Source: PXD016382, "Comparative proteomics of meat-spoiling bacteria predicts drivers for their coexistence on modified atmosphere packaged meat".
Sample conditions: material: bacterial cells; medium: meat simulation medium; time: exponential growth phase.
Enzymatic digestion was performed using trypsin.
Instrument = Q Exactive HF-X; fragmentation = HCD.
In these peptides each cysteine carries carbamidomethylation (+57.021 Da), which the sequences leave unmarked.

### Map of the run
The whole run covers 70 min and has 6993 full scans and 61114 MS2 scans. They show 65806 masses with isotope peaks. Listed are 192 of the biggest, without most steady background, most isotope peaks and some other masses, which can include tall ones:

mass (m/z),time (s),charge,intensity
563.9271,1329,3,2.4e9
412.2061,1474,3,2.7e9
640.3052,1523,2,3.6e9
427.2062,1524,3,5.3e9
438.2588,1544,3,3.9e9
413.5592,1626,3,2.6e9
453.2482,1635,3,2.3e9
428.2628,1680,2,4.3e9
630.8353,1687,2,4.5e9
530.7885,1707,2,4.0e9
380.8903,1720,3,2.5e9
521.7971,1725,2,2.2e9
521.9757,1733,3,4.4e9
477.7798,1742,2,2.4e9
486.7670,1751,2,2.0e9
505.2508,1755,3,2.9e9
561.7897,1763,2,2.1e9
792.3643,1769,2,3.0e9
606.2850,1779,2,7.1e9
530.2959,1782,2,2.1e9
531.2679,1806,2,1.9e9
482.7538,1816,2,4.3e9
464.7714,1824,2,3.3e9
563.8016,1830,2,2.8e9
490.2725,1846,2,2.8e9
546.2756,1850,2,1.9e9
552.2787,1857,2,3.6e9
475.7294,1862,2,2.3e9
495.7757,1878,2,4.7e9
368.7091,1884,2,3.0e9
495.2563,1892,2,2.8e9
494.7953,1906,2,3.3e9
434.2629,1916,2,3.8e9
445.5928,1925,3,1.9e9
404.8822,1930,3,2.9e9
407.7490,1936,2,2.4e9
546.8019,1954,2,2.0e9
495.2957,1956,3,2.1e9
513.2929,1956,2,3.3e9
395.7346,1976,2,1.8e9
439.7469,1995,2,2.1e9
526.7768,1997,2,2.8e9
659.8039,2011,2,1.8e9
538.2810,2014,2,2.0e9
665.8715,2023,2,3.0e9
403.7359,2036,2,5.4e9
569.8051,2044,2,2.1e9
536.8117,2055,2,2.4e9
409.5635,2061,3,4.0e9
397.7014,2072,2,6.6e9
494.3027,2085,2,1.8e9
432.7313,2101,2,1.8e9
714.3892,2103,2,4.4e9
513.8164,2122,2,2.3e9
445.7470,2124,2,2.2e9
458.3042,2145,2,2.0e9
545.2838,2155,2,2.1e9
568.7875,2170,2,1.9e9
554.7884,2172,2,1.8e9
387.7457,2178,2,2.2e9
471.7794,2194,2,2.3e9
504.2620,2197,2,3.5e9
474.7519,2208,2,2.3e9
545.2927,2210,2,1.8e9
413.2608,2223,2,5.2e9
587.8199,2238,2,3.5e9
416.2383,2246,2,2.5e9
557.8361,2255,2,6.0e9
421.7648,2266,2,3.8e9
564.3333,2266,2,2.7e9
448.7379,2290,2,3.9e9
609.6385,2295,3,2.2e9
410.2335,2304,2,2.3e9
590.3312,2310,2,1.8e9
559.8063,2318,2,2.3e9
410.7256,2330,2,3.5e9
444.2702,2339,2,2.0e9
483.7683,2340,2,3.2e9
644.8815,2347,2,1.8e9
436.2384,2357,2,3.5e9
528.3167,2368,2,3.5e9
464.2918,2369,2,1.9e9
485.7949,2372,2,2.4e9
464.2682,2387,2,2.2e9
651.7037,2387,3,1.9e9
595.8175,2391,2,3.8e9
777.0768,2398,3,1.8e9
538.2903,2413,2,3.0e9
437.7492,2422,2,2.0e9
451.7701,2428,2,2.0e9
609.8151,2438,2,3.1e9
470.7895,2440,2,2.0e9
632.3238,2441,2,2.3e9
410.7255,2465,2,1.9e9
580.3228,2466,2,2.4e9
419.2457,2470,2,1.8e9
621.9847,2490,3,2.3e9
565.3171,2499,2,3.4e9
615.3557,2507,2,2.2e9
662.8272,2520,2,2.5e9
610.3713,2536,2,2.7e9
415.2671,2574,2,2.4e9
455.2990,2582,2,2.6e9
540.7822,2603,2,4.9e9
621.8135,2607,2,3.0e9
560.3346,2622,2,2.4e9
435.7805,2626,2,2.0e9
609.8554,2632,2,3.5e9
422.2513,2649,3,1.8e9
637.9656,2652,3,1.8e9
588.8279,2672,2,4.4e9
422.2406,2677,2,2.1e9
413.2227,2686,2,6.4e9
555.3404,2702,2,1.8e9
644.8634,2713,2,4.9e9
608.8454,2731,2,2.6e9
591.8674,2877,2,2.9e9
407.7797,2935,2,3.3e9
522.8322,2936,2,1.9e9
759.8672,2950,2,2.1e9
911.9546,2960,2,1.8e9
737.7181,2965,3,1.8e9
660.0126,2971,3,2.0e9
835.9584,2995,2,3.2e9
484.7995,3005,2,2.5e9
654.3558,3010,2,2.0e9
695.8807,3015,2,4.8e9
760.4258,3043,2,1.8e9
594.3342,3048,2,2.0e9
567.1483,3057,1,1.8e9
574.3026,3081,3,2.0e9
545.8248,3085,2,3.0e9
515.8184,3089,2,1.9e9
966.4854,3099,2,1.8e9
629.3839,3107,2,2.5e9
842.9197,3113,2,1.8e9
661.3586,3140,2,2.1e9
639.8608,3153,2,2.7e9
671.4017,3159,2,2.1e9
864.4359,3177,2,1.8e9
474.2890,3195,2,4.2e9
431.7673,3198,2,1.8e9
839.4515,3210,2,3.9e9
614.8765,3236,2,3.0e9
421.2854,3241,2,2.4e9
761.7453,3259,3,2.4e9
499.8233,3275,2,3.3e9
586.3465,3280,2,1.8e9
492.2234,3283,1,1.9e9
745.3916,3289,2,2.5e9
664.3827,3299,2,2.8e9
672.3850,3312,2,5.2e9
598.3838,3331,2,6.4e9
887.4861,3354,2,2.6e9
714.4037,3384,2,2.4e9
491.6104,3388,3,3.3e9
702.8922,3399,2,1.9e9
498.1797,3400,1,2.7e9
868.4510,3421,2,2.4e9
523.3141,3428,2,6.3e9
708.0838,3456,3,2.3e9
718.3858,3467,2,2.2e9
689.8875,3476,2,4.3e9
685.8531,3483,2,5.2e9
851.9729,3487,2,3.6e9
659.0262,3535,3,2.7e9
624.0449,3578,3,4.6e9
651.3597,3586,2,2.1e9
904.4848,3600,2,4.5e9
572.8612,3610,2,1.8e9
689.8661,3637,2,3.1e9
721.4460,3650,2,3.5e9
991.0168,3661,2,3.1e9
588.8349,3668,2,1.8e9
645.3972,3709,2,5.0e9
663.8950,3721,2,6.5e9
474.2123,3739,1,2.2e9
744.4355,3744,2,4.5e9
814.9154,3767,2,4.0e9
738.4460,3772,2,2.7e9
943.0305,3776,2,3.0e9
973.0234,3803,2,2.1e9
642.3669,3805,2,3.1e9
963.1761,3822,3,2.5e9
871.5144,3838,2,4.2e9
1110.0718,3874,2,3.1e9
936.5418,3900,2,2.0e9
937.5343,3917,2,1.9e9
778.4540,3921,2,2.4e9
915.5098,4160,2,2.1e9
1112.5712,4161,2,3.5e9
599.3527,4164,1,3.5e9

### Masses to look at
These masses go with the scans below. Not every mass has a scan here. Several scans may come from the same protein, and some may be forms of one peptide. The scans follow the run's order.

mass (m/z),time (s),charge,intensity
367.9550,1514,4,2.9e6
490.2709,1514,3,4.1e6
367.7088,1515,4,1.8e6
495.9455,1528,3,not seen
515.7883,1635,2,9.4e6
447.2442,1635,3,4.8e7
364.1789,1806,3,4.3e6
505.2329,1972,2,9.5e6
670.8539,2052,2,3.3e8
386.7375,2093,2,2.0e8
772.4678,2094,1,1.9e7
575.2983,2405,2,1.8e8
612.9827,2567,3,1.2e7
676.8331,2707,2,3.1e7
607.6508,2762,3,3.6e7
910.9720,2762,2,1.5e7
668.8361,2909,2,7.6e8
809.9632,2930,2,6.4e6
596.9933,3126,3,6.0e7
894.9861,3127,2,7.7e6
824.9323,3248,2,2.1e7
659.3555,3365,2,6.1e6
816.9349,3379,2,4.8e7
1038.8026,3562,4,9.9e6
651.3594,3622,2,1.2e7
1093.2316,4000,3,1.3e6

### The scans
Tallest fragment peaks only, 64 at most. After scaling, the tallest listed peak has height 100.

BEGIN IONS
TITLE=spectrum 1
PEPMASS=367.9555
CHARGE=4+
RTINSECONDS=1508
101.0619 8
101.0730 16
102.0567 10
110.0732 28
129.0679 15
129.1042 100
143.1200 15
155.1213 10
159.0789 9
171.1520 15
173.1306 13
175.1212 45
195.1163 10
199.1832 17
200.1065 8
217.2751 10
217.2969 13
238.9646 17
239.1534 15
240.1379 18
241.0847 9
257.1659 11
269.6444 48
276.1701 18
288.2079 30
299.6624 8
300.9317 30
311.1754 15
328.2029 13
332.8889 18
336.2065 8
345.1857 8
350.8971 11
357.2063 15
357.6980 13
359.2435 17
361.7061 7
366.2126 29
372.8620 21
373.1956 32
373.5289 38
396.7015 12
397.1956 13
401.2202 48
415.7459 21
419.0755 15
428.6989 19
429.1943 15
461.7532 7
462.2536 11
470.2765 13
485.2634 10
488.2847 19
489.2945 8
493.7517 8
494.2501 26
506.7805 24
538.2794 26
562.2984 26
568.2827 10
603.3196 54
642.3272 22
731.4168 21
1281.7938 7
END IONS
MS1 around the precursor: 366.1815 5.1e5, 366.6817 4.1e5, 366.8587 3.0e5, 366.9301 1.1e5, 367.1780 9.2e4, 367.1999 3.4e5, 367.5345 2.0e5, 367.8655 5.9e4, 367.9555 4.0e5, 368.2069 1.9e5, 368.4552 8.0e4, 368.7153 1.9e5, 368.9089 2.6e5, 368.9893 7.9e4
Fragment matches: no ion series assigned
Peptide call: unknown

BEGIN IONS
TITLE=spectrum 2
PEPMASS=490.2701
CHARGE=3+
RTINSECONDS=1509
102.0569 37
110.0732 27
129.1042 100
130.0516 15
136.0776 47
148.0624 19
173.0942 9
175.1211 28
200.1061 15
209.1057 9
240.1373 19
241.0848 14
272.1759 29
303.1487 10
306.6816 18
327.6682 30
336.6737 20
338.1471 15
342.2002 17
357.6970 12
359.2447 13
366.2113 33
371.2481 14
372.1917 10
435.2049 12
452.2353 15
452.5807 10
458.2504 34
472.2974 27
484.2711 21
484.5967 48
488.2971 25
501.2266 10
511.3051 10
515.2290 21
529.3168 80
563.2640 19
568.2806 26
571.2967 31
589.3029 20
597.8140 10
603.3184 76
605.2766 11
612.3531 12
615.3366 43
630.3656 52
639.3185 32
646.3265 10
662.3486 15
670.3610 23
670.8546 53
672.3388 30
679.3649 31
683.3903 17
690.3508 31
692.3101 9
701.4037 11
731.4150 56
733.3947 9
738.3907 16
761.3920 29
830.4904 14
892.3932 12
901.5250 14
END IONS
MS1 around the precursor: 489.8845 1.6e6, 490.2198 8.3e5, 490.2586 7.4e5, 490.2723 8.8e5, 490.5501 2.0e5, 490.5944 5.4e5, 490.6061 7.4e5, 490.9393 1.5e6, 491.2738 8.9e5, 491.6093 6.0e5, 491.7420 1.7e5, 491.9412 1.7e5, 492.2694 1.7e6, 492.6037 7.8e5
Fragment matches: y5 603.3184 | y6 731.4150 | y12++ 670.8546 | parent-NH3+++ 484.5967 | y11++ 615.3366 | imm E 102.0569 | y6++ 366.2113 | b6 639.3185 | y1 175.1211 | b5 568.2806 | parent-H2O+++ 484.2711 | b2 240.1373 | b7 738.3907 | y7 830.4904 | y8 901.5250 | y3 359.2447 | y6-NH3++ 357.6970
Peptide call: KQ[-17.0265]AQEAVKDEAIR
Certainty: 65%
Runners-up: KQAQ[-17.0265]EAVKDEAIR (10%)
Source protein: Small ribosomal subunit protein uS2 (rpsB, A0A2R7ZZQ9), if the peptide is right

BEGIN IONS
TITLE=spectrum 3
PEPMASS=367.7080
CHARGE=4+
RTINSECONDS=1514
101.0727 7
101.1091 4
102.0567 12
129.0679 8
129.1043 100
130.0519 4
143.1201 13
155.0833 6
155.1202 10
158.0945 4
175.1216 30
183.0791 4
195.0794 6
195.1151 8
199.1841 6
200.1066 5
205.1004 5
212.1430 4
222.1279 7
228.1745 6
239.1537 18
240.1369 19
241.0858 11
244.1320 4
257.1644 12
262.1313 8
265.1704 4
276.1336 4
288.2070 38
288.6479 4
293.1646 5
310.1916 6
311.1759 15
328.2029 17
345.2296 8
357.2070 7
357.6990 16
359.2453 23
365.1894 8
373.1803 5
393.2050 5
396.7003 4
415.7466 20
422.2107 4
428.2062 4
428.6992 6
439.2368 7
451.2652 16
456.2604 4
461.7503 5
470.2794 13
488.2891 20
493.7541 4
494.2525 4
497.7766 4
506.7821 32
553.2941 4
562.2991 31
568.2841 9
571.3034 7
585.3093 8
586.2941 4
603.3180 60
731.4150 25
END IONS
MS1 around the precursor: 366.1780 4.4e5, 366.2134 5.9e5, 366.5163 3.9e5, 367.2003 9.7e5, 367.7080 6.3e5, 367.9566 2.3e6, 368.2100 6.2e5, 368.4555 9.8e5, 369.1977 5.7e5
Fragment matches: no ion series assigned
Peptide call: unassigned

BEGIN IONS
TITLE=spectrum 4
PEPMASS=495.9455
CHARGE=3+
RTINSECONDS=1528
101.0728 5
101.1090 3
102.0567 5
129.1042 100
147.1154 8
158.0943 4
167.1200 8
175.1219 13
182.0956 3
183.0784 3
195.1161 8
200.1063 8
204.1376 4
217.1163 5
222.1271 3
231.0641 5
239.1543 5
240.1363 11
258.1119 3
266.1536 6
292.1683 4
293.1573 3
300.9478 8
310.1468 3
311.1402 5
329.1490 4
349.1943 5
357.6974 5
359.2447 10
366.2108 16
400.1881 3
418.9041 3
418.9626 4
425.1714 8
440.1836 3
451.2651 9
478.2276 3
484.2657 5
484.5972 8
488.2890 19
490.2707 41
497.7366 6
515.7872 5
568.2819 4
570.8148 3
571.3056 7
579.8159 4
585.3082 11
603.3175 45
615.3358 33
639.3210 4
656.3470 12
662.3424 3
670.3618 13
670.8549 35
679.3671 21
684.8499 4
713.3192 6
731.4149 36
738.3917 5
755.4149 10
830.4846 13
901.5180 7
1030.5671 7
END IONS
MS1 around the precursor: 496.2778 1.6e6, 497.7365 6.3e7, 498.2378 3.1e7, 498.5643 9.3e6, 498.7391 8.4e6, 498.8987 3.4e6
Fragment matches: y5 603.3175 | parent-NH3+++ 490.2707 | y6 731.4149 | y12-NH3++ 670.8549 | y11++ 615.3358 | y12++ 679.3671 | y4 488.2890 | y6++ 366.2108 | y12-H2O++ 670.3618 | y7 830.4846 | y1 175.1219 | b6 656.3470 | b5 585.3082 | b2-NH3 240.1363 | b7 755.4149 | y3 359.2447 | y8++ 451.2651 | internal QA 200.1063 | y8 901.5180 | y9 1030.5671 | y10-NH3++ 571.3056 | imm E 102.0567 | y6-NH3++ 357.6974 | imm Q 101.0728 | b2-H2O 239.1543 | internal AQE-H2O 311.1402 | b7-NH3 738.3917 | y9++ 515.7872 | b6-NH3 639.3210 | b5-NH3 568.2819 | y10++ 579.8159 | y1-NH3 158.0943 | internal AQE 329.1490 | y10-H2O++ 570.8148 | b5++ 293.1573 | internal AQEA 400.1881 | a1 101.1090 | internal QE 258.1119
Peptide call: KQAQEAVKDEAIR
Certainty: 99%
Source protein: Small ribosomal subunit protein uS2 (rpsB, A0A2R7ZZQ9)

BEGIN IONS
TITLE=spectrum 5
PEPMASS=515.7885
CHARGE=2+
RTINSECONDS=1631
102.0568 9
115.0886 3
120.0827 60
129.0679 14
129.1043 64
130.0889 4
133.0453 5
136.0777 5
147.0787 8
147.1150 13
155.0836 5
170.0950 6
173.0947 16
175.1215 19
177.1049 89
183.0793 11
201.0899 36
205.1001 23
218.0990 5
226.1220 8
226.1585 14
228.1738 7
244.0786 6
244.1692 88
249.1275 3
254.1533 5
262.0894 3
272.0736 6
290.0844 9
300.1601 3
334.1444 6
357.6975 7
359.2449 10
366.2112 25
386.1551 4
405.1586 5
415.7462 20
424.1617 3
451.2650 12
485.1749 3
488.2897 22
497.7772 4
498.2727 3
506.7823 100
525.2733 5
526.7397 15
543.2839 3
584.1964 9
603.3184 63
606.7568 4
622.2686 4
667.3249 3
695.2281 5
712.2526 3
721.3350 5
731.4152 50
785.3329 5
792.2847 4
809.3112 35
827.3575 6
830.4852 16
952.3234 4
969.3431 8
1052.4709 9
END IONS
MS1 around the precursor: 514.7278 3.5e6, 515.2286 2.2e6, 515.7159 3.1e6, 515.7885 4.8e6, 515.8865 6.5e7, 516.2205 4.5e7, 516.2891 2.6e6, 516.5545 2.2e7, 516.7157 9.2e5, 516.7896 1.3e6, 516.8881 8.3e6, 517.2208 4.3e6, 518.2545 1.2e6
Compared with scan 4, this peptide measures about 455.25 Da lighter. The peaks in common include scan 4's y1, y3, y4, y5, y6, y6++, y7 and y8++. Shifted by that mass: that scan's b6 to 201.0899 (b2 here), b7 to 300.1601 (b3 here).
Fragment matches: parent-H2O++ 506.7823 | y5 603.3184 | y6 731.4152 | b2 201.0899 | y6++ 366.2112 | y4 488.2897 | y7++ 415.7462 | y1 175.1215 | a2 173.0947 | y7 830.4852 | y8++ 451.2650 | b2-H2O 183.0793 | y3 359.2449 | a1 102.0568 | internal VK 228.1738 | y6-NH3++ 357.6975 | b5-H2O 525.2733 | b3 300.1601 | b5 543.2839
Peptide call: EAVKDEAIR
Certainty: 99%
Source protein: Small ribosomal subunit protein uS2 (rpsB, A0A2R7ZZQ9)

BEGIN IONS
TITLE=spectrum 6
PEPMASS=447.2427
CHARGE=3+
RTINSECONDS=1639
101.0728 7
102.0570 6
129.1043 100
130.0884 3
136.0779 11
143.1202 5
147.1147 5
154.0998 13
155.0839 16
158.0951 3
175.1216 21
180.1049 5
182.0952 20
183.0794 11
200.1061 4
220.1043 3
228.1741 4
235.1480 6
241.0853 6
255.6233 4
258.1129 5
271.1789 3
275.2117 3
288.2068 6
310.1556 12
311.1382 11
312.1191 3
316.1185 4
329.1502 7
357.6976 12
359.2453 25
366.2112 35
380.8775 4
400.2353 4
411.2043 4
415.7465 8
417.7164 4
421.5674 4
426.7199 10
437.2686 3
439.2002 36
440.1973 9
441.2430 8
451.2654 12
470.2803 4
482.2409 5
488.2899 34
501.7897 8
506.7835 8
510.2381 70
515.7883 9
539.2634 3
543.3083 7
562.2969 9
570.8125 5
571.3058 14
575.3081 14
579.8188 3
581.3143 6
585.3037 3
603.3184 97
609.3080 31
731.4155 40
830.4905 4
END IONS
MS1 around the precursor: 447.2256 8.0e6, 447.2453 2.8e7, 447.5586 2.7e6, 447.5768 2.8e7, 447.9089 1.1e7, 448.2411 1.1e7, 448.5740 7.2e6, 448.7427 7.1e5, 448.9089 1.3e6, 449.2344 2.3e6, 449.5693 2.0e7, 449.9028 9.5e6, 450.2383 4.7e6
Compared with scan 4, the neutral mass is about 146.11 Da lighter. Recurring here: scan 4's y1, y3, y4, y5, y6, y6++, y7 and y8++. Shifted by that mass: that scan's b5 to 439.2002 (b4 here), b6 to 510.2381 (b5 here), b7 to 609.3080 (b6 here).
Fragment matches: y5 603.3184 | b5 510.2381 | y6 731.4155 | b4 439.2002 | y6++ 366.2112 | y4 488.2899 | b6 609.3080 | y3 359.2453 | y1 175.1216 | b2-H2O 182.0952 | b3-H2O 310.1556 | y8++ 451.2654 | y6-NH3++ 357.6976 | b3-NH3 311.1382 | b2-NH3 183.0794 | b8++ 426.7199 | y10-NH3++ 562.2969 | y9++ 506.7835 | y7++ 415.7465 | parent-H2O+++ 441.2430 | a1 101.0728 | a6 581.3143 | y2 288.2068 | imm E 102.0570 | y10++ 570.8125 | b9-H2O++ 482.2409 | y4-H2O 470.2803 | internal VK 228.1741 | b2 200.1061 | y7 830.4905 | b8-H2O++ 417.7164 | a4 411.2043 | y10+++ 380.8775 | internal DEA 316.1185 | y5-H2O 585.3037 | y1-NH3 158.0951 | y2-NH3 271.1789
Peptide call: QAQE[-18.0106]AVKDEAIR
Certainty: 90%
Source protein: Small ribosomal subunit protein uS2 (rpsB, A0A2R7ZZQ9)

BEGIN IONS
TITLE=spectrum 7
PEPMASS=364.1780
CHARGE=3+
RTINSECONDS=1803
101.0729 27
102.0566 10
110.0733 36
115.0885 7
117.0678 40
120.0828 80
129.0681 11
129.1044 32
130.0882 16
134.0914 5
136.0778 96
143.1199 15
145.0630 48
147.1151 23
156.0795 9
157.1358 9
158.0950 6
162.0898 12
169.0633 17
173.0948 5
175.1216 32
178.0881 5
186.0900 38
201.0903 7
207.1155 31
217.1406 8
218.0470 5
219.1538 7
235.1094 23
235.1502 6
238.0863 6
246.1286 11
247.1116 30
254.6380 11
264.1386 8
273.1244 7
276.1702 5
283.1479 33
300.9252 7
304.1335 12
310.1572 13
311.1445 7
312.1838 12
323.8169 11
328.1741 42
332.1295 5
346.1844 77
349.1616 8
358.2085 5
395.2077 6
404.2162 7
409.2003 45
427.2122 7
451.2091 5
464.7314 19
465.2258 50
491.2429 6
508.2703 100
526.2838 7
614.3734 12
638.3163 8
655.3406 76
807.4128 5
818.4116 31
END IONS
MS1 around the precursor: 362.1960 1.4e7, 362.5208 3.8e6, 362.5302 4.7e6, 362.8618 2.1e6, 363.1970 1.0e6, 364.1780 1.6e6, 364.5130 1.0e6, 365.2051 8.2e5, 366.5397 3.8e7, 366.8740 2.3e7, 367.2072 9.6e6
Fragment matches: y4 508.2703 | imm Y 136.0778 | imm F 120.0828 | y5 655.3406 | y7-NH3++ 465.2258 | b2 145.0630 | y3 409.2003 | y5++ 328.1741 | a2 117.0678 | internal GQ 186.0900 | imm H 110.0733 | internal YF-CO 283.1479 | y1 175.1216 | y6 818.4116 | imm Q 101.0729 | y2 312.1838 | y4-NH3++ 246.1286 | y4++ 254.6380 | y5-NH3 638.3163 | internal YF 311.1445 | b3 273.1244 | y1-NH3 158.0950 | y4-NH3 491.2429
Peptide call: SGQYFVN[-17.0265]HR
Certainty: 75%
Source protein: Small ribosomal subunit protein uS2 (rpsB, A0A2R7ZZQ9), if the peptide is right

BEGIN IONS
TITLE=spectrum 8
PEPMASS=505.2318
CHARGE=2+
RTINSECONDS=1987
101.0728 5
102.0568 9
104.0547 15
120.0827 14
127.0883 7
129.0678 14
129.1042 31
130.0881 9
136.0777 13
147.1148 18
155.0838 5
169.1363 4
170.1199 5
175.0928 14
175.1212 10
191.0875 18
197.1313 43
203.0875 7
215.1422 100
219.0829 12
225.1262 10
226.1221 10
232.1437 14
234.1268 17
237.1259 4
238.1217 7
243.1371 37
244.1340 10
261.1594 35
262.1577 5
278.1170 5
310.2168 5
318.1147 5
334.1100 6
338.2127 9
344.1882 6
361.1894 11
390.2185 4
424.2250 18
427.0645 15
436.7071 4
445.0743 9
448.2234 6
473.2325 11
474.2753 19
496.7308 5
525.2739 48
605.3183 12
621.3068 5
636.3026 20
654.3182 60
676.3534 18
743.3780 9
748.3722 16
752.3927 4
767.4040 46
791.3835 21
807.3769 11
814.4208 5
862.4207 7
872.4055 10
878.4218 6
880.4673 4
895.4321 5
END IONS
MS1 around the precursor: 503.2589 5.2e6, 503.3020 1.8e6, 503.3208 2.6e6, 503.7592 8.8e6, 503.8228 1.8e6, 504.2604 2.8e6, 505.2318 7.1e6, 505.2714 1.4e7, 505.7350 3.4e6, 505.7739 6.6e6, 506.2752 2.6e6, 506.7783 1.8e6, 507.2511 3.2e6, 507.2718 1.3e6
Fragment matches: y7 791.3835 | y4 474.2753 | a2 191.0875 | y6 676.3534 | imm M 104.0547 | y2 232.1437 | b2 219.0829 | y5 605.3183 | parent-CH4SO++ 473.2325 | y3 361.1894 | y1 175.1212 | imm E 102.0568 | y8 862.4207 | b3 334.1100 | b2-CH4SO 155.0838
Peptide call: M[+15.9949]ADAMIEGR
Certainty: 99%
Source protein: Small ribosomal subunit protein uS2 (rpsB, A0A2R7ZZQ9)

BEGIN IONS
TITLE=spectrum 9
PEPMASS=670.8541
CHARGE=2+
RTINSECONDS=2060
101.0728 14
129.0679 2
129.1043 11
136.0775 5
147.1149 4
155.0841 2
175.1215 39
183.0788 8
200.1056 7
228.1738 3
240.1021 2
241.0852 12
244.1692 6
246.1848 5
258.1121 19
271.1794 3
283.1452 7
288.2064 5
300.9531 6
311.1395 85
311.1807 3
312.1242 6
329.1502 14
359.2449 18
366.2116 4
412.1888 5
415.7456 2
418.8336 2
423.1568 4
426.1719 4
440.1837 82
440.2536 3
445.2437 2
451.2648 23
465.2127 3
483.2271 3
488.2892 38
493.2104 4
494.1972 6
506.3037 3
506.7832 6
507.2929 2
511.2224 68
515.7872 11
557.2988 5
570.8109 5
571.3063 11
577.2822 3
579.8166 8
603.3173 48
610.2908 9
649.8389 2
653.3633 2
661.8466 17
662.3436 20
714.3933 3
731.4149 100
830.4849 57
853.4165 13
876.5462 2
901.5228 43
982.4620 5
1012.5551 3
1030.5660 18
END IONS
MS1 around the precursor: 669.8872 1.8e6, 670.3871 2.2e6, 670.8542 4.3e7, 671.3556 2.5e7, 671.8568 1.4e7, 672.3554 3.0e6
Against scan 6, the neutral mass is about 0.99 Da heavier. Shared peaks include that scan's y3, y4, y5, y6, y6++, y7, y7++ and y8++. Moved by the same mass: scan 6's b4 to 440.1837, b5 to 511.2224, b6 to 610.2908.
Fragment matches: y6 731.4149 | b3 311.1395 | b4 440.1837 | b5 511.2224 | y7 830.4849 | y5 603.3173 | y8 901.5228 | y1 175.1215 | y4 488.2892 | y8++ 451.2648 | parent-NH3++ 662.3436 | internal QE 258.1121 | y3 359.2449 | y9 1030.5660 | parent-H2O++ 661.8466 | internal AQE 329.1502 | imm Q 101.0728 | b8 853.4165 | y9++ 515.7872 | y10-NH3++ 571.3063 | b6 610.2908 | b2 183.0788 | y10++ 579.8166 | a3 283.1452 | internal AQ 200.1056 | y9-H2O++ 506.7832 | b5-NH3 494.1972 | a4 412.1888 | y2 288.2064 | b9 982.4620 | y10-H2O++ 570.8109 | b5-H2O 493.2104 | y6++ 366.2116 | b4-NH3 423.1568 | y2-NH3 271.1794 | y6-NH3 714.3933 | y9-H2O 1012.5551 | internal VK 228.1738 | a5 483.2271 | y7++ 415.7456 | internal QE-H2O 240.1021 | a2 155.0841
Peptide call: [-17.0265]-QAQEAVKDEAIR
Certainty: 99%
Source protein: Small ribosomal subunit protein uS2 (rpsB, A0A2R7ZZQ9)

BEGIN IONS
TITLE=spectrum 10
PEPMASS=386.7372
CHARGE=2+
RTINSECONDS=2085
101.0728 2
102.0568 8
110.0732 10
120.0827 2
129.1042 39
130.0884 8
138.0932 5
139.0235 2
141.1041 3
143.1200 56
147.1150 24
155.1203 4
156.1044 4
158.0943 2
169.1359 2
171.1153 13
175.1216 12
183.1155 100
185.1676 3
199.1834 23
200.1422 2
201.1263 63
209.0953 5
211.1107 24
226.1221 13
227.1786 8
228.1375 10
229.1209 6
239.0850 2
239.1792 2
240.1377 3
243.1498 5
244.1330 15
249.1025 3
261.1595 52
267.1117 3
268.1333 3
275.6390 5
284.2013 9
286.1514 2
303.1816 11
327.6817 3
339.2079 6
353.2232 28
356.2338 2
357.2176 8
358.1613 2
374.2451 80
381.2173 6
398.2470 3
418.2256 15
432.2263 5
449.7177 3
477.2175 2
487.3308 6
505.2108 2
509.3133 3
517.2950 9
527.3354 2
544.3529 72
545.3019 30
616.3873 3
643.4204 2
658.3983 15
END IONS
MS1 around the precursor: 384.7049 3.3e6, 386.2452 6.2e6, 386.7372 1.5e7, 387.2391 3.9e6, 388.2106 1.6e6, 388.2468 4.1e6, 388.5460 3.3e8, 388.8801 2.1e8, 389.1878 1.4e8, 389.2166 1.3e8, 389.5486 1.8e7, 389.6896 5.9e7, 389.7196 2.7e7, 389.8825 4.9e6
Fragment matches: y3 374.2451 | y5 544.3529 | a2 201.1263 | internal GI-CO 143.1200 | y2 261.1595 | y1-H2O 129.1042 | b2-H2O 211.1107 | y1 147.1150 | internal IL-CO 199.1834 | y2-NH3 244.1330 | internal GI 171.1153 | internal LN 228.1375 | internal GIL 284.2013 | a1 102.0568 | y1-NH3 130.0884 | internal IL 227.1786 | y3-NH3 357.2176 | y4 487.3308 | b2 229.1209 | b4-H2O 381.2173 | y2-H2O 243.1498 | b3-H2O 268.1333 | internal GILN 398.2470 | y6 643.4204 | internal LN-CO 200.1422 | y3-H2O 356.2338
Peptide call: EVGILNK
Certainty: 98%
Source protein: Small ribosomal subunit protein uS2 (rpsB, A0A2R7ZZQ9)

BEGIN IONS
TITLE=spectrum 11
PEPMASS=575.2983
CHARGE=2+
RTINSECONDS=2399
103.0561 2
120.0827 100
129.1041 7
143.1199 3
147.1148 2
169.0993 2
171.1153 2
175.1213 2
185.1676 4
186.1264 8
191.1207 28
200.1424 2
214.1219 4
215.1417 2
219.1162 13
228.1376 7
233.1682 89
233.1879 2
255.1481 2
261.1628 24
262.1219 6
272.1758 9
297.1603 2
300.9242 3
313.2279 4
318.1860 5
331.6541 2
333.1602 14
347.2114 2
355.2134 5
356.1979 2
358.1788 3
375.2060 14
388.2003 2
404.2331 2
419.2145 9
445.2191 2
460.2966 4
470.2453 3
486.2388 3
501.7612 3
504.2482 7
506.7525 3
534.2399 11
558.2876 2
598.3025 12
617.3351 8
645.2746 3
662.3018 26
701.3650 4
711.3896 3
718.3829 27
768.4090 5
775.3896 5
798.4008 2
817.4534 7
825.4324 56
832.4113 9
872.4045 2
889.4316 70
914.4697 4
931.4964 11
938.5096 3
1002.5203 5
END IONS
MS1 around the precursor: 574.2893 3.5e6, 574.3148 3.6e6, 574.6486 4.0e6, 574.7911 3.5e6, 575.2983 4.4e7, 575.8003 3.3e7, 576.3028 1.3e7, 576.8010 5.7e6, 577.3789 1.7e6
Fragment matches: imm F 120.0827 | a2 233.1682 | y8 889.4316 | y8-CH4SO 825.4324 | y5 662.3018 | b2 261.1628 | b4 375.2060 | y5-CH4SO 598.3025 | y4 534.2399 | y3 419.2145 | y7 832.4113 | y2 272.1758 | internal LGG 228.1376 | y3-CH4SO 355.2134 | y7-CH4SO 768.4090 | b3 318.1860 | y9 1002.5203 | y6 775.3896 | y6-CH4SO 711.3896 | internal LG-CO 143.1199 | y9++ 501.7612 | y4-CH4SO 470.2453 | y5-NH3 645.2746 | a4 347.2114 | internal LG 171.1153 | y1 175.1213 | y5++ 331.6541 | y2-NH3 255.1481 | y6++ 388.2003 | y6-CH4SO++ 356.1979 | y8++ 445.2191 | y8-NH3 872.4045
Peptide call: FLGGIQDM[+15.9949]PR
Certainty: 99%
Source protein: Small ribosomal subunit protein uS2 (rpsB, A0A2R7ZZQ9)
Looks chimeric with: AFNVTLENNK/2 at m/z 575.31, with y1 147.1148 | b2 219.1162 | b3 333.1602 | y4 504.2482 | y5 617.3351 | y6 718.3829 | y7 817.4534 | y8 931.4964

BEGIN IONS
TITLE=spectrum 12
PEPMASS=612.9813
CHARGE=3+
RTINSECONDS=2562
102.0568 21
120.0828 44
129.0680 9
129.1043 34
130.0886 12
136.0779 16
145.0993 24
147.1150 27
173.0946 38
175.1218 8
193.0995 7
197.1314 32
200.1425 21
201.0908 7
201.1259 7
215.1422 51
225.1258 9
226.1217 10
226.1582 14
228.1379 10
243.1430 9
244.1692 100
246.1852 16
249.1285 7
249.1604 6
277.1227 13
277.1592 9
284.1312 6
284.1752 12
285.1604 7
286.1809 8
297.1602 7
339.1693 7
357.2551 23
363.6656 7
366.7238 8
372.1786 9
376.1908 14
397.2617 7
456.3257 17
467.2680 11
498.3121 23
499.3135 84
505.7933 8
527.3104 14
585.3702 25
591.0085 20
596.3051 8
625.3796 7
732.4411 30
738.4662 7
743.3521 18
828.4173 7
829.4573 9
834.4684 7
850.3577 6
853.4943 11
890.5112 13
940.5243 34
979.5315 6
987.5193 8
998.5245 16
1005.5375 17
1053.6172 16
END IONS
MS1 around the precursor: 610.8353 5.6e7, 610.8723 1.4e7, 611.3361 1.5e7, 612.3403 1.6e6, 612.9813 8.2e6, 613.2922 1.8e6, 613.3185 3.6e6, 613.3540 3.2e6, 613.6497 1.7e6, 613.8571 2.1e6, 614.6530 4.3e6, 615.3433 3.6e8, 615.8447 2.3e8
Fragment matches: y2 244.1692 | a2 215.1422 | imm F 120.0828 | y1-H2O 129.1043 | y6 732.4411 | y1 147.1150 | y5 585.3702 | y3 357.2551 | internal IN-CO 200.1425 | a1 102.0568 | b6-H2O 743.3521 | y4 456.3257 | y9 1005.5375 | internal FEV 376.1908 | y2-H2O 226.1582 | internal FE 277.1227 | y8 890.5112 | y1-NH3 130.0886 | b4-H2O 467.2680 | internal IN 228.1379 | b6-H2O++ 372.1786 | b2-H2O 225.1258 | b4++ 243.1430 | y6++ 366.7238 | internal TF 249.1285 | internal EA 201.0908 | b3-H2O 339.1693
Peptide call: EINKM[+15.9949]EADGTFEVLPK
Certainty: 99%
Source protein: Small ribosomal subunit protein uS2 (rpsB, A0A2R7ZZQ9)
Looks chimeric with: TALSDIEVIHK/2 at m/z 613.35, with b2 173.0946 | y2 284.1752 | b3 286.1809 | y3 397.2617 | y5 625.3796 | y6 738.4662 | y7 853.4943 | y8 940.5243

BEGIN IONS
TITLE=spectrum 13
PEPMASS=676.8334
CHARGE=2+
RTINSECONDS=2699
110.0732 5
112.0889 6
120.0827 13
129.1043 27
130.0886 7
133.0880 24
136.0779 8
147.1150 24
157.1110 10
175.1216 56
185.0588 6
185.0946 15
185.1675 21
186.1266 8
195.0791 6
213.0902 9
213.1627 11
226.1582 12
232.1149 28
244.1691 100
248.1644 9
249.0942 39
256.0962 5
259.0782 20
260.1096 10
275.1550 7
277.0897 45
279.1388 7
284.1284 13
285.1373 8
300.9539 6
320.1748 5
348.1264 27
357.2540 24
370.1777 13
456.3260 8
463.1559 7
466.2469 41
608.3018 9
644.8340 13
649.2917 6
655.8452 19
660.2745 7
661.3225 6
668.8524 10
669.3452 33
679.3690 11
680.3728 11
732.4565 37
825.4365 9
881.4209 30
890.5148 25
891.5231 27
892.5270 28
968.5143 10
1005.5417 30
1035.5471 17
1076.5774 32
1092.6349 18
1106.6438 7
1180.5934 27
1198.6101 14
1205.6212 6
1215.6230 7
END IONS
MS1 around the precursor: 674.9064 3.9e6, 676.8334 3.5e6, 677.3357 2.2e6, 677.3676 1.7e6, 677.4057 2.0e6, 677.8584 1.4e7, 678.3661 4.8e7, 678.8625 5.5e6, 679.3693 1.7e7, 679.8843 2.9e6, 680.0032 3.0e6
Compared with scan 12, this peptide measures about 484.27 Da lighter. Shared peaks include that scan's y1, y2, y3, y4, y8 and y9.
Fragment matches: y2 244.1691 | b2 277.0897 | a2 249.0942 | y10 1076.5774 | y9 1005.5417 | y8 M+2 892.5270 | b3 348.1264 | y8 M+1 891.5231 | y1-H2O 129.1043 | y8 890.5148 | y1 147.1150 | y3 357.2540 | b2-H2O 259.0782 | imm F 120.0827 | b3-CH4SO 284.1284 | parent-CH4SO++ 644.8340 | y2-H2O 226.1582 | b2-CH4SO 213.0902 | y4 456.3260 | y1-NH3 130.0886 | b4 463.1559 | y11 1205.6212
Peptide call: M[+15.9949]EADGTFEVLPK
Certainty: 99%
Source protein: Small ribosomal subunit protein uS2 (rpsB, A0A2R7ZZQ9)

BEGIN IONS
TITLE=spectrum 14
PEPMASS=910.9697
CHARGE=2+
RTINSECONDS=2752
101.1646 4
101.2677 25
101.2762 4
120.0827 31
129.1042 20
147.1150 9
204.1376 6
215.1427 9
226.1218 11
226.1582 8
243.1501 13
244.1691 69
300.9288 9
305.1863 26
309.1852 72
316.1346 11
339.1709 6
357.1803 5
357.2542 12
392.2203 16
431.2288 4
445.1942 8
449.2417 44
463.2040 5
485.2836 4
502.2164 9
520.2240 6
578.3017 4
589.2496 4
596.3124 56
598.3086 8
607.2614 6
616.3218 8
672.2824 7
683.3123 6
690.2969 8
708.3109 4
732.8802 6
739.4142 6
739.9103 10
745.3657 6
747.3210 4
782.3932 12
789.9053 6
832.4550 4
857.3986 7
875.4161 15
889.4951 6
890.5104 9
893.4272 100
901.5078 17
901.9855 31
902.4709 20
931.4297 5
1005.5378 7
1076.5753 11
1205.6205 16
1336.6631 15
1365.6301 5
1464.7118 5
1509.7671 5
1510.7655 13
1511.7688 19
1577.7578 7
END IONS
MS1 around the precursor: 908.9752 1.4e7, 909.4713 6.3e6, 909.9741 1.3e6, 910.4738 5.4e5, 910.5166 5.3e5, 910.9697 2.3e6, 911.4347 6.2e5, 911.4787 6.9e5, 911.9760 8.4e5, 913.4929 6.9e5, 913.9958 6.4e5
Compared with scan 12, this peptide measures about 16.00 Da lighter. Recurring here: scan 12's y1, y2, y3, y8 and y9.
Fragment matches: y2 244.1691 | imm F 120.0827 | y1-H2O 129.1042 | y11 1205.6205 | y12 1336.6631 | y3 357.2542 | y10 1076.5753 | y8 890.5104 | a2 215.1427 | y1 147.1150 | y2-H2O 226.1582 | b5 616.3218 | b5-H2O 598.3086 | y9 1005.5378 | b14 1577.7578 | b3-H2O 339.1709 | y14++ 789.9053 | b12++ 683.3123 | b6 745.3657 | y13++ 732.8802 | b8 931.4297 | b3 357.1803
Peptide call: EINKMEADGTFEVLPK
Certainty: 99%
Source protein: Small ribosomal subunit protein uS2 (rpsB, A0A2R7ZZQ9)

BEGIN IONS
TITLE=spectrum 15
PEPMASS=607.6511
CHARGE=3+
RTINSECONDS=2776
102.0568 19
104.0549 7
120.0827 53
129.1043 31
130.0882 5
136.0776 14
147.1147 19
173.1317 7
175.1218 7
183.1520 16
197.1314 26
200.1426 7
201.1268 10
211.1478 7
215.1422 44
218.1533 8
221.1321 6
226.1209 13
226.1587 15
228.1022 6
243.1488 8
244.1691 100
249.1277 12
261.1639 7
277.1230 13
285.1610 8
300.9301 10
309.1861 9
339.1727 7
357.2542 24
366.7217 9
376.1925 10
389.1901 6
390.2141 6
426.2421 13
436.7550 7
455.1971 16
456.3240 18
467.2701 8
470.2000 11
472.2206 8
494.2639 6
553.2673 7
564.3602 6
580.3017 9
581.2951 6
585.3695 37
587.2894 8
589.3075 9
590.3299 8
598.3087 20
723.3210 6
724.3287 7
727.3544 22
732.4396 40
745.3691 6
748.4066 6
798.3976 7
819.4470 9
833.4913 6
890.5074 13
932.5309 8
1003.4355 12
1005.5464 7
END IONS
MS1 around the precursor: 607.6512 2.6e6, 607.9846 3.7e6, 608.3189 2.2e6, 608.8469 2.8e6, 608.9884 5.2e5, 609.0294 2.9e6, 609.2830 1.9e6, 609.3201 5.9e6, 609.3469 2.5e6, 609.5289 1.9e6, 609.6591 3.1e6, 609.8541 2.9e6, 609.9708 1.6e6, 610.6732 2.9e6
Same neutral mass as scan 14, in a different charge state and at about the same time. Shared peaks include scan 14's b6, y1, y2, y3, y8 and y9.
Fragment matches: y2 244.1691 | imm F 120.0827 | a2 215.1422 | y6 732.4396 | y5 585.3695 | y1-H2O 129.1043 | y3 357.2542 | b6-H2O 727.3544 | b5-H2O 598.3087 | a1 102.0568 | y1 147.1147 | y4 456.3240 | internal LP-CO 183.1520 | y2-H2O 226.1587 | y8 890.5074 | internal FE 277.1230 | internal TF 249.1277 | internal FEV 376.1925 | y6++ 366.7217 | internal NK 243.1488 | b4-H2O 467.2701 | internal LP 211.1478 | y9 1005.5464 | b13-NH3++ 724.3287 | imm M 104.0549 | b3-H2O 339.1727 | b7-H2O 798.3976 | y8-H2O++ 436.7550 | internal TF-CO 221.1321 | b6 745.3691 | internal KME 389.1901 | y7 833.4913 | y9-H2O++ 494.2639 | y1-NH3 130.0882
Peptide call: EINKMEADGTFEVLPK
Certainty: 99%
Source protein: Small ribosomal subunit protein uS2 (rpsB, A0A2R7ZZQ9)

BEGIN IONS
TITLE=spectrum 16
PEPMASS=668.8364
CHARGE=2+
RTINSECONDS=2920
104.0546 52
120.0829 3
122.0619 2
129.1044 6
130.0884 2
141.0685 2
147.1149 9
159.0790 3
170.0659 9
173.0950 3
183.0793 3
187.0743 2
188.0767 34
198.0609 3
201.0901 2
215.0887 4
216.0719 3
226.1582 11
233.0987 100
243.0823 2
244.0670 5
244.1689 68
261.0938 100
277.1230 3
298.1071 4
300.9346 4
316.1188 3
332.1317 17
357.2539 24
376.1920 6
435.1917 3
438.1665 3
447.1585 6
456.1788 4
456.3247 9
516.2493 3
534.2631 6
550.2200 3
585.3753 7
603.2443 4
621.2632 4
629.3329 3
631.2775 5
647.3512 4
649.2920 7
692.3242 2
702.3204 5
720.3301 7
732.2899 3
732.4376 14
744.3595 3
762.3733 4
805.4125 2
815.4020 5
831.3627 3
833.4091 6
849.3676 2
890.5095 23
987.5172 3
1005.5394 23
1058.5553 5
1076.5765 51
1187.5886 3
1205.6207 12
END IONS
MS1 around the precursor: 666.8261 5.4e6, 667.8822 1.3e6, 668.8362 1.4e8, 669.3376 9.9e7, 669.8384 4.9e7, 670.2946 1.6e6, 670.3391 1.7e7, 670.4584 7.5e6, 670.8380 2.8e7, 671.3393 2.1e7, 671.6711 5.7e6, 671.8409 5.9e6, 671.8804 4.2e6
Relative to scan 13, the neutral mass is about 15.99 Da lighter. The peaks in common include scan 13's y1, y2, y3, y4, y8, y9, y10 and y11. Moved by the same mass: scan 13's b2 to 261.0938, b3 to 332.1317, b4 to 447.1585.
Fragment matches: a2 233.0987 | b2 261.0938 | y2 244.1689 | imm M 104.0546 | y10 1076.5765 | y3 357.2539 | y8 890.5095 | y9 1005.5394 | b3 332.1317 | y6 732.4376 | y11 1205.6207 | y2-H2O 226.1582 | y1 147.1149 | y4 456.3247 | y1-H2O 129.1044 | internal FEV 376.1920 | b4 447.1585 | internal EAD-H2O 298.1071 | internal FE 277.1230 | internal GT 159.0790 | internal EA-H2O 183.0793 | internal EA-CO 173.0950 | internal GTFE 435.1917 | internal EAD 316.1188 | imm F 120.0829 | internal AD 187.0743 | b2-H2O 243.0823 | y1-NH3 130.0884 | internal EA 201.0901 | internal GT-H2O 141.0685
Peptide call: MEADGTFEVLPK
Certainty: 99%
Source protein: Small ribosomal subunit protein uS2 (rpsB, A0A2R7ZZQ9)

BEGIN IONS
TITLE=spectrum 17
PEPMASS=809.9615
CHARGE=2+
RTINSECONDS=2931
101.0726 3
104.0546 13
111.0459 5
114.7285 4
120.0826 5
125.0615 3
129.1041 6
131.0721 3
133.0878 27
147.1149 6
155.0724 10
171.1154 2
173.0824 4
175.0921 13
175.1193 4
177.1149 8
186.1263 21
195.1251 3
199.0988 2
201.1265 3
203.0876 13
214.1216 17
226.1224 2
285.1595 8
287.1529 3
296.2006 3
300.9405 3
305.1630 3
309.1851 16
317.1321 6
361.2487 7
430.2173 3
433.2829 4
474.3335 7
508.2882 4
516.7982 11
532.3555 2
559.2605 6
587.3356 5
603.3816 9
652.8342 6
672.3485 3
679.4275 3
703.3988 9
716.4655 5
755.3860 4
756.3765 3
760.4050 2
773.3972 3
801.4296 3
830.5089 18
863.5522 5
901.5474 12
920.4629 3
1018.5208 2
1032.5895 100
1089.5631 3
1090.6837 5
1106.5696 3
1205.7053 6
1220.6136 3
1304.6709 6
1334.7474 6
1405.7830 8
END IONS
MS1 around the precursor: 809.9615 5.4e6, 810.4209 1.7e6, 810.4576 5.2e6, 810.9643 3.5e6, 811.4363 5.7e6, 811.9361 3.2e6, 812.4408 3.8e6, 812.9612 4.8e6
Fragment matches: a2 186.1263 | b2 214.1216 | y14++ 703.3988 | y14 1405.7830 | b3 285.1595 | y12 1205.7053 | y13 1334.7474 | y1-H2O 129.1041 | y1 147.1149 | imm F 120.0826 | y8 863.5522 | y11 1090.6837 | y4 433.2829 | y6 679.4275 | y5 532.3555
Peptide call: NVAEDGGIALFVGTKK
Certainty: 90%
Source protein: Small ribosomal subunit protein uS2 (rpsB, A0A2R7ZZQ9)

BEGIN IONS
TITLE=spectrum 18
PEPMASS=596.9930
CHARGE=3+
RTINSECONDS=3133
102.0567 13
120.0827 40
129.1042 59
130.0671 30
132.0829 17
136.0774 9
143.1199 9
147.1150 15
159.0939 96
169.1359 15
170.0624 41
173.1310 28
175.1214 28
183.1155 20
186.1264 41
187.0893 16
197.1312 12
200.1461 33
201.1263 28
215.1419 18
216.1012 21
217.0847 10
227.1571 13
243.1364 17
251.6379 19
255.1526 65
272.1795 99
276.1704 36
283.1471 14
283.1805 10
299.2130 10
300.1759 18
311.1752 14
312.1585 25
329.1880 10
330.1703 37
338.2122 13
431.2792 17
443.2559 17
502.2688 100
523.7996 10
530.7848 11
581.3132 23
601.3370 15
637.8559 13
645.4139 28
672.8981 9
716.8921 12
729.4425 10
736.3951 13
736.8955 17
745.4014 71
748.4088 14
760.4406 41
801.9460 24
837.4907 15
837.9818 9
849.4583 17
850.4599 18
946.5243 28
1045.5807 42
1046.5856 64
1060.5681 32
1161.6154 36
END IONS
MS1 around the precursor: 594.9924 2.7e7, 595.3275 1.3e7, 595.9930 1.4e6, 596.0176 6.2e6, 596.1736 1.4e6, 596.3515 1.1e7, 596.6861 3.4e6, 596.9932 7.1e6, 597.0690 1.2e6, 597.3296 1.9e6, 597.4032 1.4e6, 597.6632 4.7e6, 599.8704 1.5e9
Fragment matches: a2 272.1795 | imm W 159.0939 | y13++ 745.4014 | y6 760.4406 | internal DTI 330.1703 | y9 1161.6154 | y8 1060.5681 | y5 645.4139 | y1 175.1214 | y7 946.5243 | internal DTI-H2O 312.1585 | y14++ 801.9460 | y9++ 581.3132 | internal GGT 216.1012 | b2 300.1759 | y13-NH3++ 736.8955 | y3 431.2792 | internal LTN-H2O 311.1752 | y13-H2O++ 736.3951 | y10++ 637.8559 | y12++ 716.8921 | y8++ 530.7848 | internal LTN 329.1880
Peptide call: WLGGTLTNWDTIQKR
Certainty: 99%
Source protein: Small ribosomal subunit protein uS2 (rpsB, A0A2R7ZZQ9)

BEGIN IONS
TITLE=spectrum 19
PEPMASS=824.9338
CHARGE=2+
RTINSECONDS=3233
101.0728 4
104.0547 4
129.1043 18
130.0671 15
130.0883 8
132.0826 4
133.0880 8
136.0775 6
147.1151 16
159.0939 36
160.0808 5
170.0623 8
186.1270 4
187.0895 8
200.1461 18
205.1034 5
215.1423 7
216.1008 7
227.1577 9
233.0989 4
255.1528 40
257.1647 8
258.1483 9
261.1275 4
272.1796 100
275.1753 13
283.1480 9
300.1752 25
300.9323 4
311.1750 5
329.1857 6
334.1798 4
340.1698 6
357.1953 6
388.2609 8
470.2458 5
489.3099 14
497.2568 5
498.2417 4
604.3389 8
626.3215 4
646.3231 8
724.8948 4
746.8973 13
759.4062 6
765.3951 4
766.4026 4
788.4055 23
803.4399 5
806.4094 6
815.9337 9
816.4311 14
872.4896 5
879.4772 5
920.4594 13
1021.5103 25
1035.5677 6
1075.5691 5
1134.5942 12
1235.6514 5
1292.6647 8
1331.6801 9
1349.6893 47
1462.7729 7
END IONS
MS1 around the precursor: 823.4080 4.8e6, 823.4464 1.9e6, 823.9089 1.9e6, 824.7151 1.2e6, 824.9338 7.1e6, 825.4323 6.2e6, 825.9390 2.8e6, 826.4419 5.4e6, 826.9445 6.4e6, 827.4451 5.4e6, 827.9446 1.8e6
Against scan 18, the neutral mass is about 140.10 Da lighter. Shared peaks include scan 18's b2. Shifted by that mass: that scan's y7 to 806.4094 (y6 here), y8 to 920.4594 (y7 here), y9 to 1021.5103 (y8 here).
Fragment matches: a2 272.1796 | y12 1349.6893 | imm W 159.0939 | y8 1021.5103 | b2 300.1752 | y6-H2O 788.4055 | y1-H2O 129.1043 | y1 147.1151 | parent-H2O++ M+1 816.4311 | y4 489.3099 | y7 920.4594 | y2 275.1753 | y9 1134.5942 | parent-H2O++ 815.9337 | y2-NH3 258.1483 | y12-H2O 1331.6801 | y1-NH3 130.0883 | y2-H2O 257.1647 | y11 1292.6647 | y5 604.3389 | y3 388.2609 | internal TL 215.1423 | internal TN 216.1008 | y13 1462.7729 | y6 806.4094 | b3 357.1953 | internal LTN 329.1857 | internal LTN-H2O 311.1750 | y10 1235.6514 | b5-H2O 497.2568 | imm Q 101.0728
Peptide call: WLGGTLTNW[+15.9949]DTIQK
Certainty: 90%
Source protein: Small ribosomal subunit protein uS2 (rpsB, A0A2R7ZZQ9)

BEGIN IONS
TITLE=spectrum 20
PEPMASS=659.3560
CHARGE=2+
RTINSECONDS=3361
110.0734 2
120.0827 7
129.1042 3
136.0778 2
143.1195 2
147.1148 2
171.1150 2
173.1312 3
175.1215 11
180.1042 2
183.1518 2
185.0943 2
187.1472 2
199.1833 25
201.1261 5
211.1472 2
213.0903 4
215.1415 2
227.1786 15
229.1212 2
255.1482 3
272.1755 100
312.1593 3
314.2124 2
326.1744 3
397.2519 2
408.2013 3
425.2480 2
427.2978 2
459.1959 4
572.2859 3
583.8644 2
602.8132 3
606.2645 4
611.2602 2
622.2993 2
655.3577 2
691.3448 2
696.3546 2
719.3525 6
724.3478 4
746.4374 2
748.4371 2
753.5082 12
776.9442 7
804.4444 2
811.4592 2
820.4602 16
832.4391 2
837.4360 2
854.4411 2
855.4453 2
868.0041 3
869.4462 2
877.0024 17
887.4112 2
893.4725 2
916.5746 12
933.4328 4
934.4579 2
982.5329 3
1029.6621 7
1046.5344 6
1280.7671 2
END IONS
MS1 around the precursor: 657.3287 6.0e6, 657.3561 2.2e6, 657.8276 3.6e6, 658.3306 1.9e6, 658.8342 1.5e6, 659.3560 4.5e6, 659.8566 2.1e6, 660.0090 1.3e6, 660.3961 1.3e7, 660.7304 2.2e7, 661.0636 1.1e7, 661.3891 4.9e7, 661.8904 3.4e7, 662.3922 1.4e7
Fragment matches: y2 272.1755 | y1 175.1215 | imm F 120.0827 | b9 1046.5344 | b6 719.3525 | internal PDVM[+15.9949] 459.1959 | internal PDVM[+15.9949]F 606.2645 | internal PD 213.0903 | internal PDV 312.1593 | b9-CH4SO 982.5329 | b5 572.2859 | b3 326.1744 | internal M[+15.9949]FI 408.2013 | y10++ 602.8132 | y2-NH3 255.1482 | internal PD-CO 185.0943 | b7 832.4391 | b4 425.2480 | b6-CH4SO 655.3577 | y6 746.4374 | a4 397.2519 | a2 183.1518 | b2 211.1472 | a7 804.4444 | y7 893.4725
Peptide call: IPDVM[+15.9949]FIVDPR
Certainty: 99%
Source protein: Small ribosomal subunit protein uS2 (rpsB, A0A2R7ZZQ9)

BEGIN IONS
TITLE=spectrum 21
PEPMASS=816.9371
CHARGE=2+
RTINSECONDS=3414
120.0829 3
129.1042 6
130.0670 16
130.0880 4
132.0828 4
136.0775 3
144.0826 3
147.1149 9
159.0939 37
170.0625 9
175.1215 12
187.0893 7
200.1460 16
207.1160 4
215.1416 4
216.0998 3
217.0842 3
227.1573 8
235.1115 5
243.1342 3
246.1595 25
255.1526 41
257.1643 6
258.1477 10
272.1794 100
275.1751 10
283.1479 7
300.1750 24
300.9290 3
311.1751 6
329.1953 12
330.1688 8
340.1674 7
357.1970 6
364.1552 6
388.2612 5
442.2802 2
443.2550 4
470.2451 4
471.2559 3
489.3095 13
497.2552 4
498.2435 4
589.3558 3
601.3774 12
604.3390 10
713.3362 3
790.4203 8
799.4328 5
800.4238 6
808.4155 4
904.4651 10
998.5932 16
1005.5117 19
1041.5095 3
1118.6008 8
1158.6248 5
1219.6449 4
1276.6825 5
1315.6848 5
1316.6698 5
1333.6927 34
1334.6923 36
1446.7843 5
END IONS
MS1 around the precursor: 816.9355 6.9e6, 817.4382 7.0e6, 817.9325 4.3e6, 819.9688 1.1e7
Compared with scan 19, the neutral mass is about 15.99 Da lighter. Shared peaks include that scan's b2, b3, y1, y2, y3, y4 and y5. Shifted by that mass: scan 19's y6 to 790.4203, y7 to 904.4651, y8 to 1005.5117, y9 to 1118.6008, y10 to 1219.6449.
Fragment matches: a2 272.1794 | imm W 159.0939 | y12 M+1 1334.6923 | y12 1333.6927 | b2 300.1750 | y8 1005.5117 | y4 489.3095 | y2 275.1751 | y7 904.4651 | y5 604.3390 | y2-NH3 258.1477 | y1 147.1149 | y9 1118.6008 | internal DTI 330.1688 | y6 790.4203 | y1-H2O 129.1042 | y2-H2O 257.1643 | b3 357.1970 | y3 388.2612 | y12-NH3 1316.6698 | y12-H2O 1315.6848 | y13 1446.7843 | y11 1276.6825 | y10 1219.6449 | y1-NH3 130.0880 | b5-H2O 497.2552 | internal TL 215.1416 | parent-NH3++ 808.4155 | internal TN 216.0998 | internal DT 217.0842
Peptide call: WLGGTLTNWDTIQK
Certainty: 99%
Source protein: Small ribosomal subunit protein uS2 (rpsB, A0A2R7ZZQ9)

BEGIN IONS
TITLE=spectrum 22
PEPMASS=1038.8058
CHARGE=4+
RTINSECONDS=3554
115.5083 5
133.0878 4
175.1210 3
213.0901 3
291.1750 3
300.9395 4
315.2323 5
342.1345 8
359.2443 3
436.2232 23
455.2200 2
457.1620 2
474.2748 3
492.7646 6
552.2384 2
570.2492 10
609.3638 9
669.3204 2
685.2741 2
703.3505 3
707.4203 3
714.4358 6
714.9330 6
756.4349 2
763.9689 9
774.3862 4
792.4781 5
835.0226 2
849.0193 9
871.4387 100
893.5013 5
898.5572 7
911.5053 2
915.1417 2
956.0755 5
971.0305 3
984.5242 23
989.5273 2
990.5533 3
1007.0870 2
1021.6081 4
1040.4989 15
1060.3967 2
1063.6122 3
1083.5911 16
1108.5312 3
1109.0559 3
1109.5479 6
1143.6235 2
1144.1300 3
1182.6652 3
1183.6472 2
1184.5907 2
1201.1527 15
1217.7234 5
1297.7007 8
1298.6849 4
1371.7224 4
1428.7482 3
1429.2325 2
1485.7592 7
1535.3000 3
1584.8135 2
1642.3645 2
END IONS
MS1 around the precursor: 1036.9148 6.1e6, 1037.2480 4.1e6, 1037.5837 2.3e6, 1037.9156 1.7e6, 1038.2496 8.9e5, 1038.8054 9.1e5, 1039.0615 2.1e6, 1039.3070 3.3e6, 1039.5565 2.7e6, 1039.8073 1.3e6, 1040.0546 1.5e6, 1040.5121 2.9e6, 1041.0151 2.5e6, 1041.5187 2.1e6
Fragment matches: y8 871.4387 | y9 984.5242 | y8++ 436.2232 | y10 1083.5911 | b22++ 1201.1527 | internal PDEID 570.2492 | b16++ 849.0193 | b14++ 763.9689 | b11++ 609.3638 | internal PDE 342.1345 | y12 1297.7007 | b17++ 898.5572 | b27++ 1485.7592 | b13++ M+1 714.9330 | y9++ 492.7646 | b13++ 714.4358 | b11 1217.7234 | b15++ 792.4781 | b18++ 956.0755 | y7 774.3862 | b24-NH3++ 1298.6849 | b25++ 1371.7224 | b21++ M+1 1144.1300 | y4 474.2748 | y6 703.3505 | internal DP 213.0901 | y11 1182.6652 | y1 175.1210 | b28++ 1535.3000 | y3 359.2443 | b20++ 1063.6122 | b29++ 1584.8135 | internal PDEI 455.2200 | b21++ 1143.6235 | internal DPDE 457.1620 | internal PDEIDV 669.3204
Peptide call: IAVQEAHKLNIPIVGIVDTNCDPDEIDVVIPANDDAIR
Certainty: 99%
Source protein: Small ribosomal subunit protein uS2 (rpsB, A0A2R7ZZQ9)

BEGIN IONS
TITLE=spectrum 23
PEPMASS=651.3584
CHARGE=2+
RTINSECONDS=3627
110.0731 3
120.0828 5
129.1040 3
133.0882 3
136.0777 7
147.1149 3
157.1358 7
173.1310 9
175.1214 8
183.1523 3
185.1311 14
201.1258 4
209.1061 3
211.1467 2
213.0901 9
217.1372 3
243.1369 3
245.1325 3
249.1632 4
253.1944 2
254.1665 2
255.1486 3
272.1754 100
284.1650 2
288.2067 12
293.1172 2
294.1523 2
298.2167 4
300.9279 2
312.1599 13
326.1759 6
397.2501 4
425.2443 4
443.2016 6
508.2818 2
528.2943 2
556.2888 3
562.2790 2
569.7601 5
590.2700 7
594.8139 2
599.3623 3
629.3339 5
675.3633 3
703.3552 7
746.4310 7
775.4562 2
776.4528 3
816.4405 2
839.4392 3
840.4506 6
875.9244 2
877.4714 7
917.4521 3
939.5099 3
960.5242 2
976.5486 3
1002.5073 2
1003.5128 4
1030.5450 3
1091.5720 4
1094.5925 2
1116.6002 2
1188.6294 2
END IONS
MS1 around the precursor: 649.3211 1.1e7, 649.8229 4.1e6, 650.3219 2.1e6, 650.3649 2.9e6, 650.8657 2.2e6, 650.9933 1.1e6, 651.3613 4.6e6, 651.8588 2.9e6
Against scan 20, this peptide measures about 16.00 Da lighter. Shared peaks include scan 20's b2, b3, b4, y1, y2 and y6. Moved by the same mass: that scan's b5 to 556.2888, b6 to 703.3552, b7 to 816.4405, b9 to 1030.5450, y7 to 877.4714.
Fragment matches: y2 272.1754 | internal PDV 312.1599 | internal PD 213.0901 | y1 175.1214 | y6 746.4310 | y7 877.4714 | b6 703.3552 | internal PDVMF 590.2700 | b3 326.1759 | internal PDVM 443.2016 | imm F 120.0828 | b4 425.2443 | y9 1091.5720 | a4 397.2501 | a6 675.3633 | b9 1030.5450 | y5 599.3623 | y2-NH3 255.1486 | b5 556.2888 | a2 183.1523 | y8 976.5486 | y10 1188.6294 | b2 211.1467 | y10++ 594.8139 | a5 528.2943 | y2-H2O 254.1665 | b7 816.4405
Peptide call: IPDVMFIVDPR
Certainty: 99%
Source protein: Small ribosomal subunit protein uS2 (rpsB, A0A2R7ZZQ9)

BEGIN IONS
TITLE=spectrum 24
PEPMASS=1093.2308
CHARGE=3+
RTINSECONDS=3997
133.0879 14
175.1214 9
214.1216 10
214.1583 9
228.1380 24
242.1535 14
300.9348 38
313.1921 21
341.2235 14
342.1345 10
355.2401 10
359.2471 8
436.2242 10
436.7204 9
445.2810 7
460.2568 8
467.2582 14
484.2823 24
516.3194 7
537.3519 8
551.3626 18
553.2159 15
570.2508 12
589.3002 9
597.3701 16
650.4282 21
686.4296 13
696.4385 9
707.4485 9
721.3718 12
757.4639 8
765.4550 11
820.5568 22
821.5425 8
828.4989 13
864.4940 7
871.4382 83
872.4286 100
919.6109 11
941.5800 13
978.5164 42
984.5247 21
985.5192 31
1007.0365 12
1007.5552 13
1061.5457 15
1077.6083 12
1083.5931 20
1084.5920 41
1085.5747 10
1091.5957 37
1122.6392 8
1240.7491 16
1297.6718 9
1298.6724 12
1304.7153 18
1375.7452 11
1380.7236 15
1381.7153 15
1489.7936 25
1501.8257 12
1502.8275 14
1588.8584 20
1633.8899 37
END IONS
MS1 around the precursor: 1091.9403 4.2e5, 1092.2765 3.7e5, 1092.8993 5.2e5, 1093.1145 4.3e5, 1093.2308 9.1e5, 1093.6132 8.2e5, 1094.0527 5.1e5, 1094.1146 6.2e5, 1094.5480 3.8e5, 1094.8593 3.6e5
Fragment matches: y8 871.4382 | y10 M+1 1084.5920 | b2 228.1380 | b6 650.4282 | y9 984.5247 | y10 1083.5931 | b5 551.3626 | b3 341.2235 | internal PDEID 570.2508 | b9 919.6109 | y8++ 436.2242 | internal PDE 342.1345 | b7 707.4485 | y5 589.3002 | y1 175.1214 | y3 359.2471
Peptide call: LNIPIVGIVDTN[+0.9840]CDPDEIDVVIPANDDAIR at M+1
Certainty: 60%
Runners-up: LNIPIVGIVDTNCDPDEIDVVIPAN[+0.9840]DDAIR at M+1 (20%); LNIPIVGIVDTNCDPDEIDVVIPANDDAIR at M+2 (10%)
Source protein: Small ribosomal subunit protein uS2 (rpsB, A0A2R7ZZQ9)

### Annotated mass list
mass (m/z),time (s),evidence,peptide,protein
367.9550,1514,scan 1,unassigned,-
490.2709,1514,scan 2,KQ[-17.0265]AQEAVKDEAIR (uncertain),"rpsB, if the peptide is right"
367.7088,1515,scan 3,unassigned,-
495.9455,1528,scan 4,KQAQEAVKDEAIR,rpsB
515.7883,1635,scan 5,EAVKDEAIR,rpsB
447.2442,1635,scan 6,QAQE[-18.0106]AVKDEAIR,rpsB
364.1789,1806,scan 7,SGQYFVN[-17.0265]HR (uncertain),"rpsB, if the peptide is right"
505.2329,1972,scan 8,M[+15.9949]ADAMIEGR,rpsB
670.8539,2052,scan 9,[-17.0265]-QAQEAVKDEAIR,rpsB
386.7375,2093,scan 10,EVGILNK,rpsB
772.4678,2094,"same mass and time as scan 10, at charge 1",EVGILNK,rpsB
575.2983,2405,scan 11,FLGGIQDM[+15.9949]PR,rpsB
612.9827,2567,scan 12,EINKM[+15.9949]EADGTFEVLPK,rpsB
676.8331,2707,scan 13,M[+15.9949]EADGTFEVLPK,rpsB
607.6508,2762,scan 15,EINKMEADGTFEVLPK,rpsB
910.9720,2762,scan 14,EINKMEADGTFEVLPK,rpsB
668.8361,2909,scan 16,MEADGTFEVLPK,rpsB
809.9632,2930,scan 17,NVAEDGGIALFVGTKK,rpsB
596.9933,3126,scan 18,WLGGTLTNWDTIQKR,rpsB
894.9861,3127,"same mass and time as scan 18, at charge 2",WLGGTLTNWDTIQKR,rpsB
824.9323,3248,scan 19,WLGGTLTNW[+15.9949]DTIQK,rpsB
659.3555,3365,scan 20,IPDVM[+15.9949]FIVDPR,rpsB
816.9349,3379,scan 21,WLGGTLTNWDTIQK,rpsB
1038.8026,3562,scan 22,IAVQEAHKLNIPIVGIVDTNCDPDEIDVVIPANDDAIR,rpsB
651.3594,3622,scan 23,IPDVMFIVDPR,rpsB
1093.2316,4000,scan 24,LNIPIVGIVDTN[+0.9840]CDPDEIDVVIPANDDAIR at M+1 (uncertain),rpsB

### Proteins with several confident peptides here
- Scans 4, 5, 6, 8, 9, 10, 11, 12, 13, 14, 15, 16, 17, 18, 19, 20, 21, 22, 23 and 24: 14 peptides of Small ribosomal subunit protein uS2 (rpsB, A0A2R7ZZQ9). These scans cover residues 59-86, 96-110, 116-131, 133-139, 147-167, 171-208 and 217-225 of its 263 residues. Scans 2 and 7 may belong here too.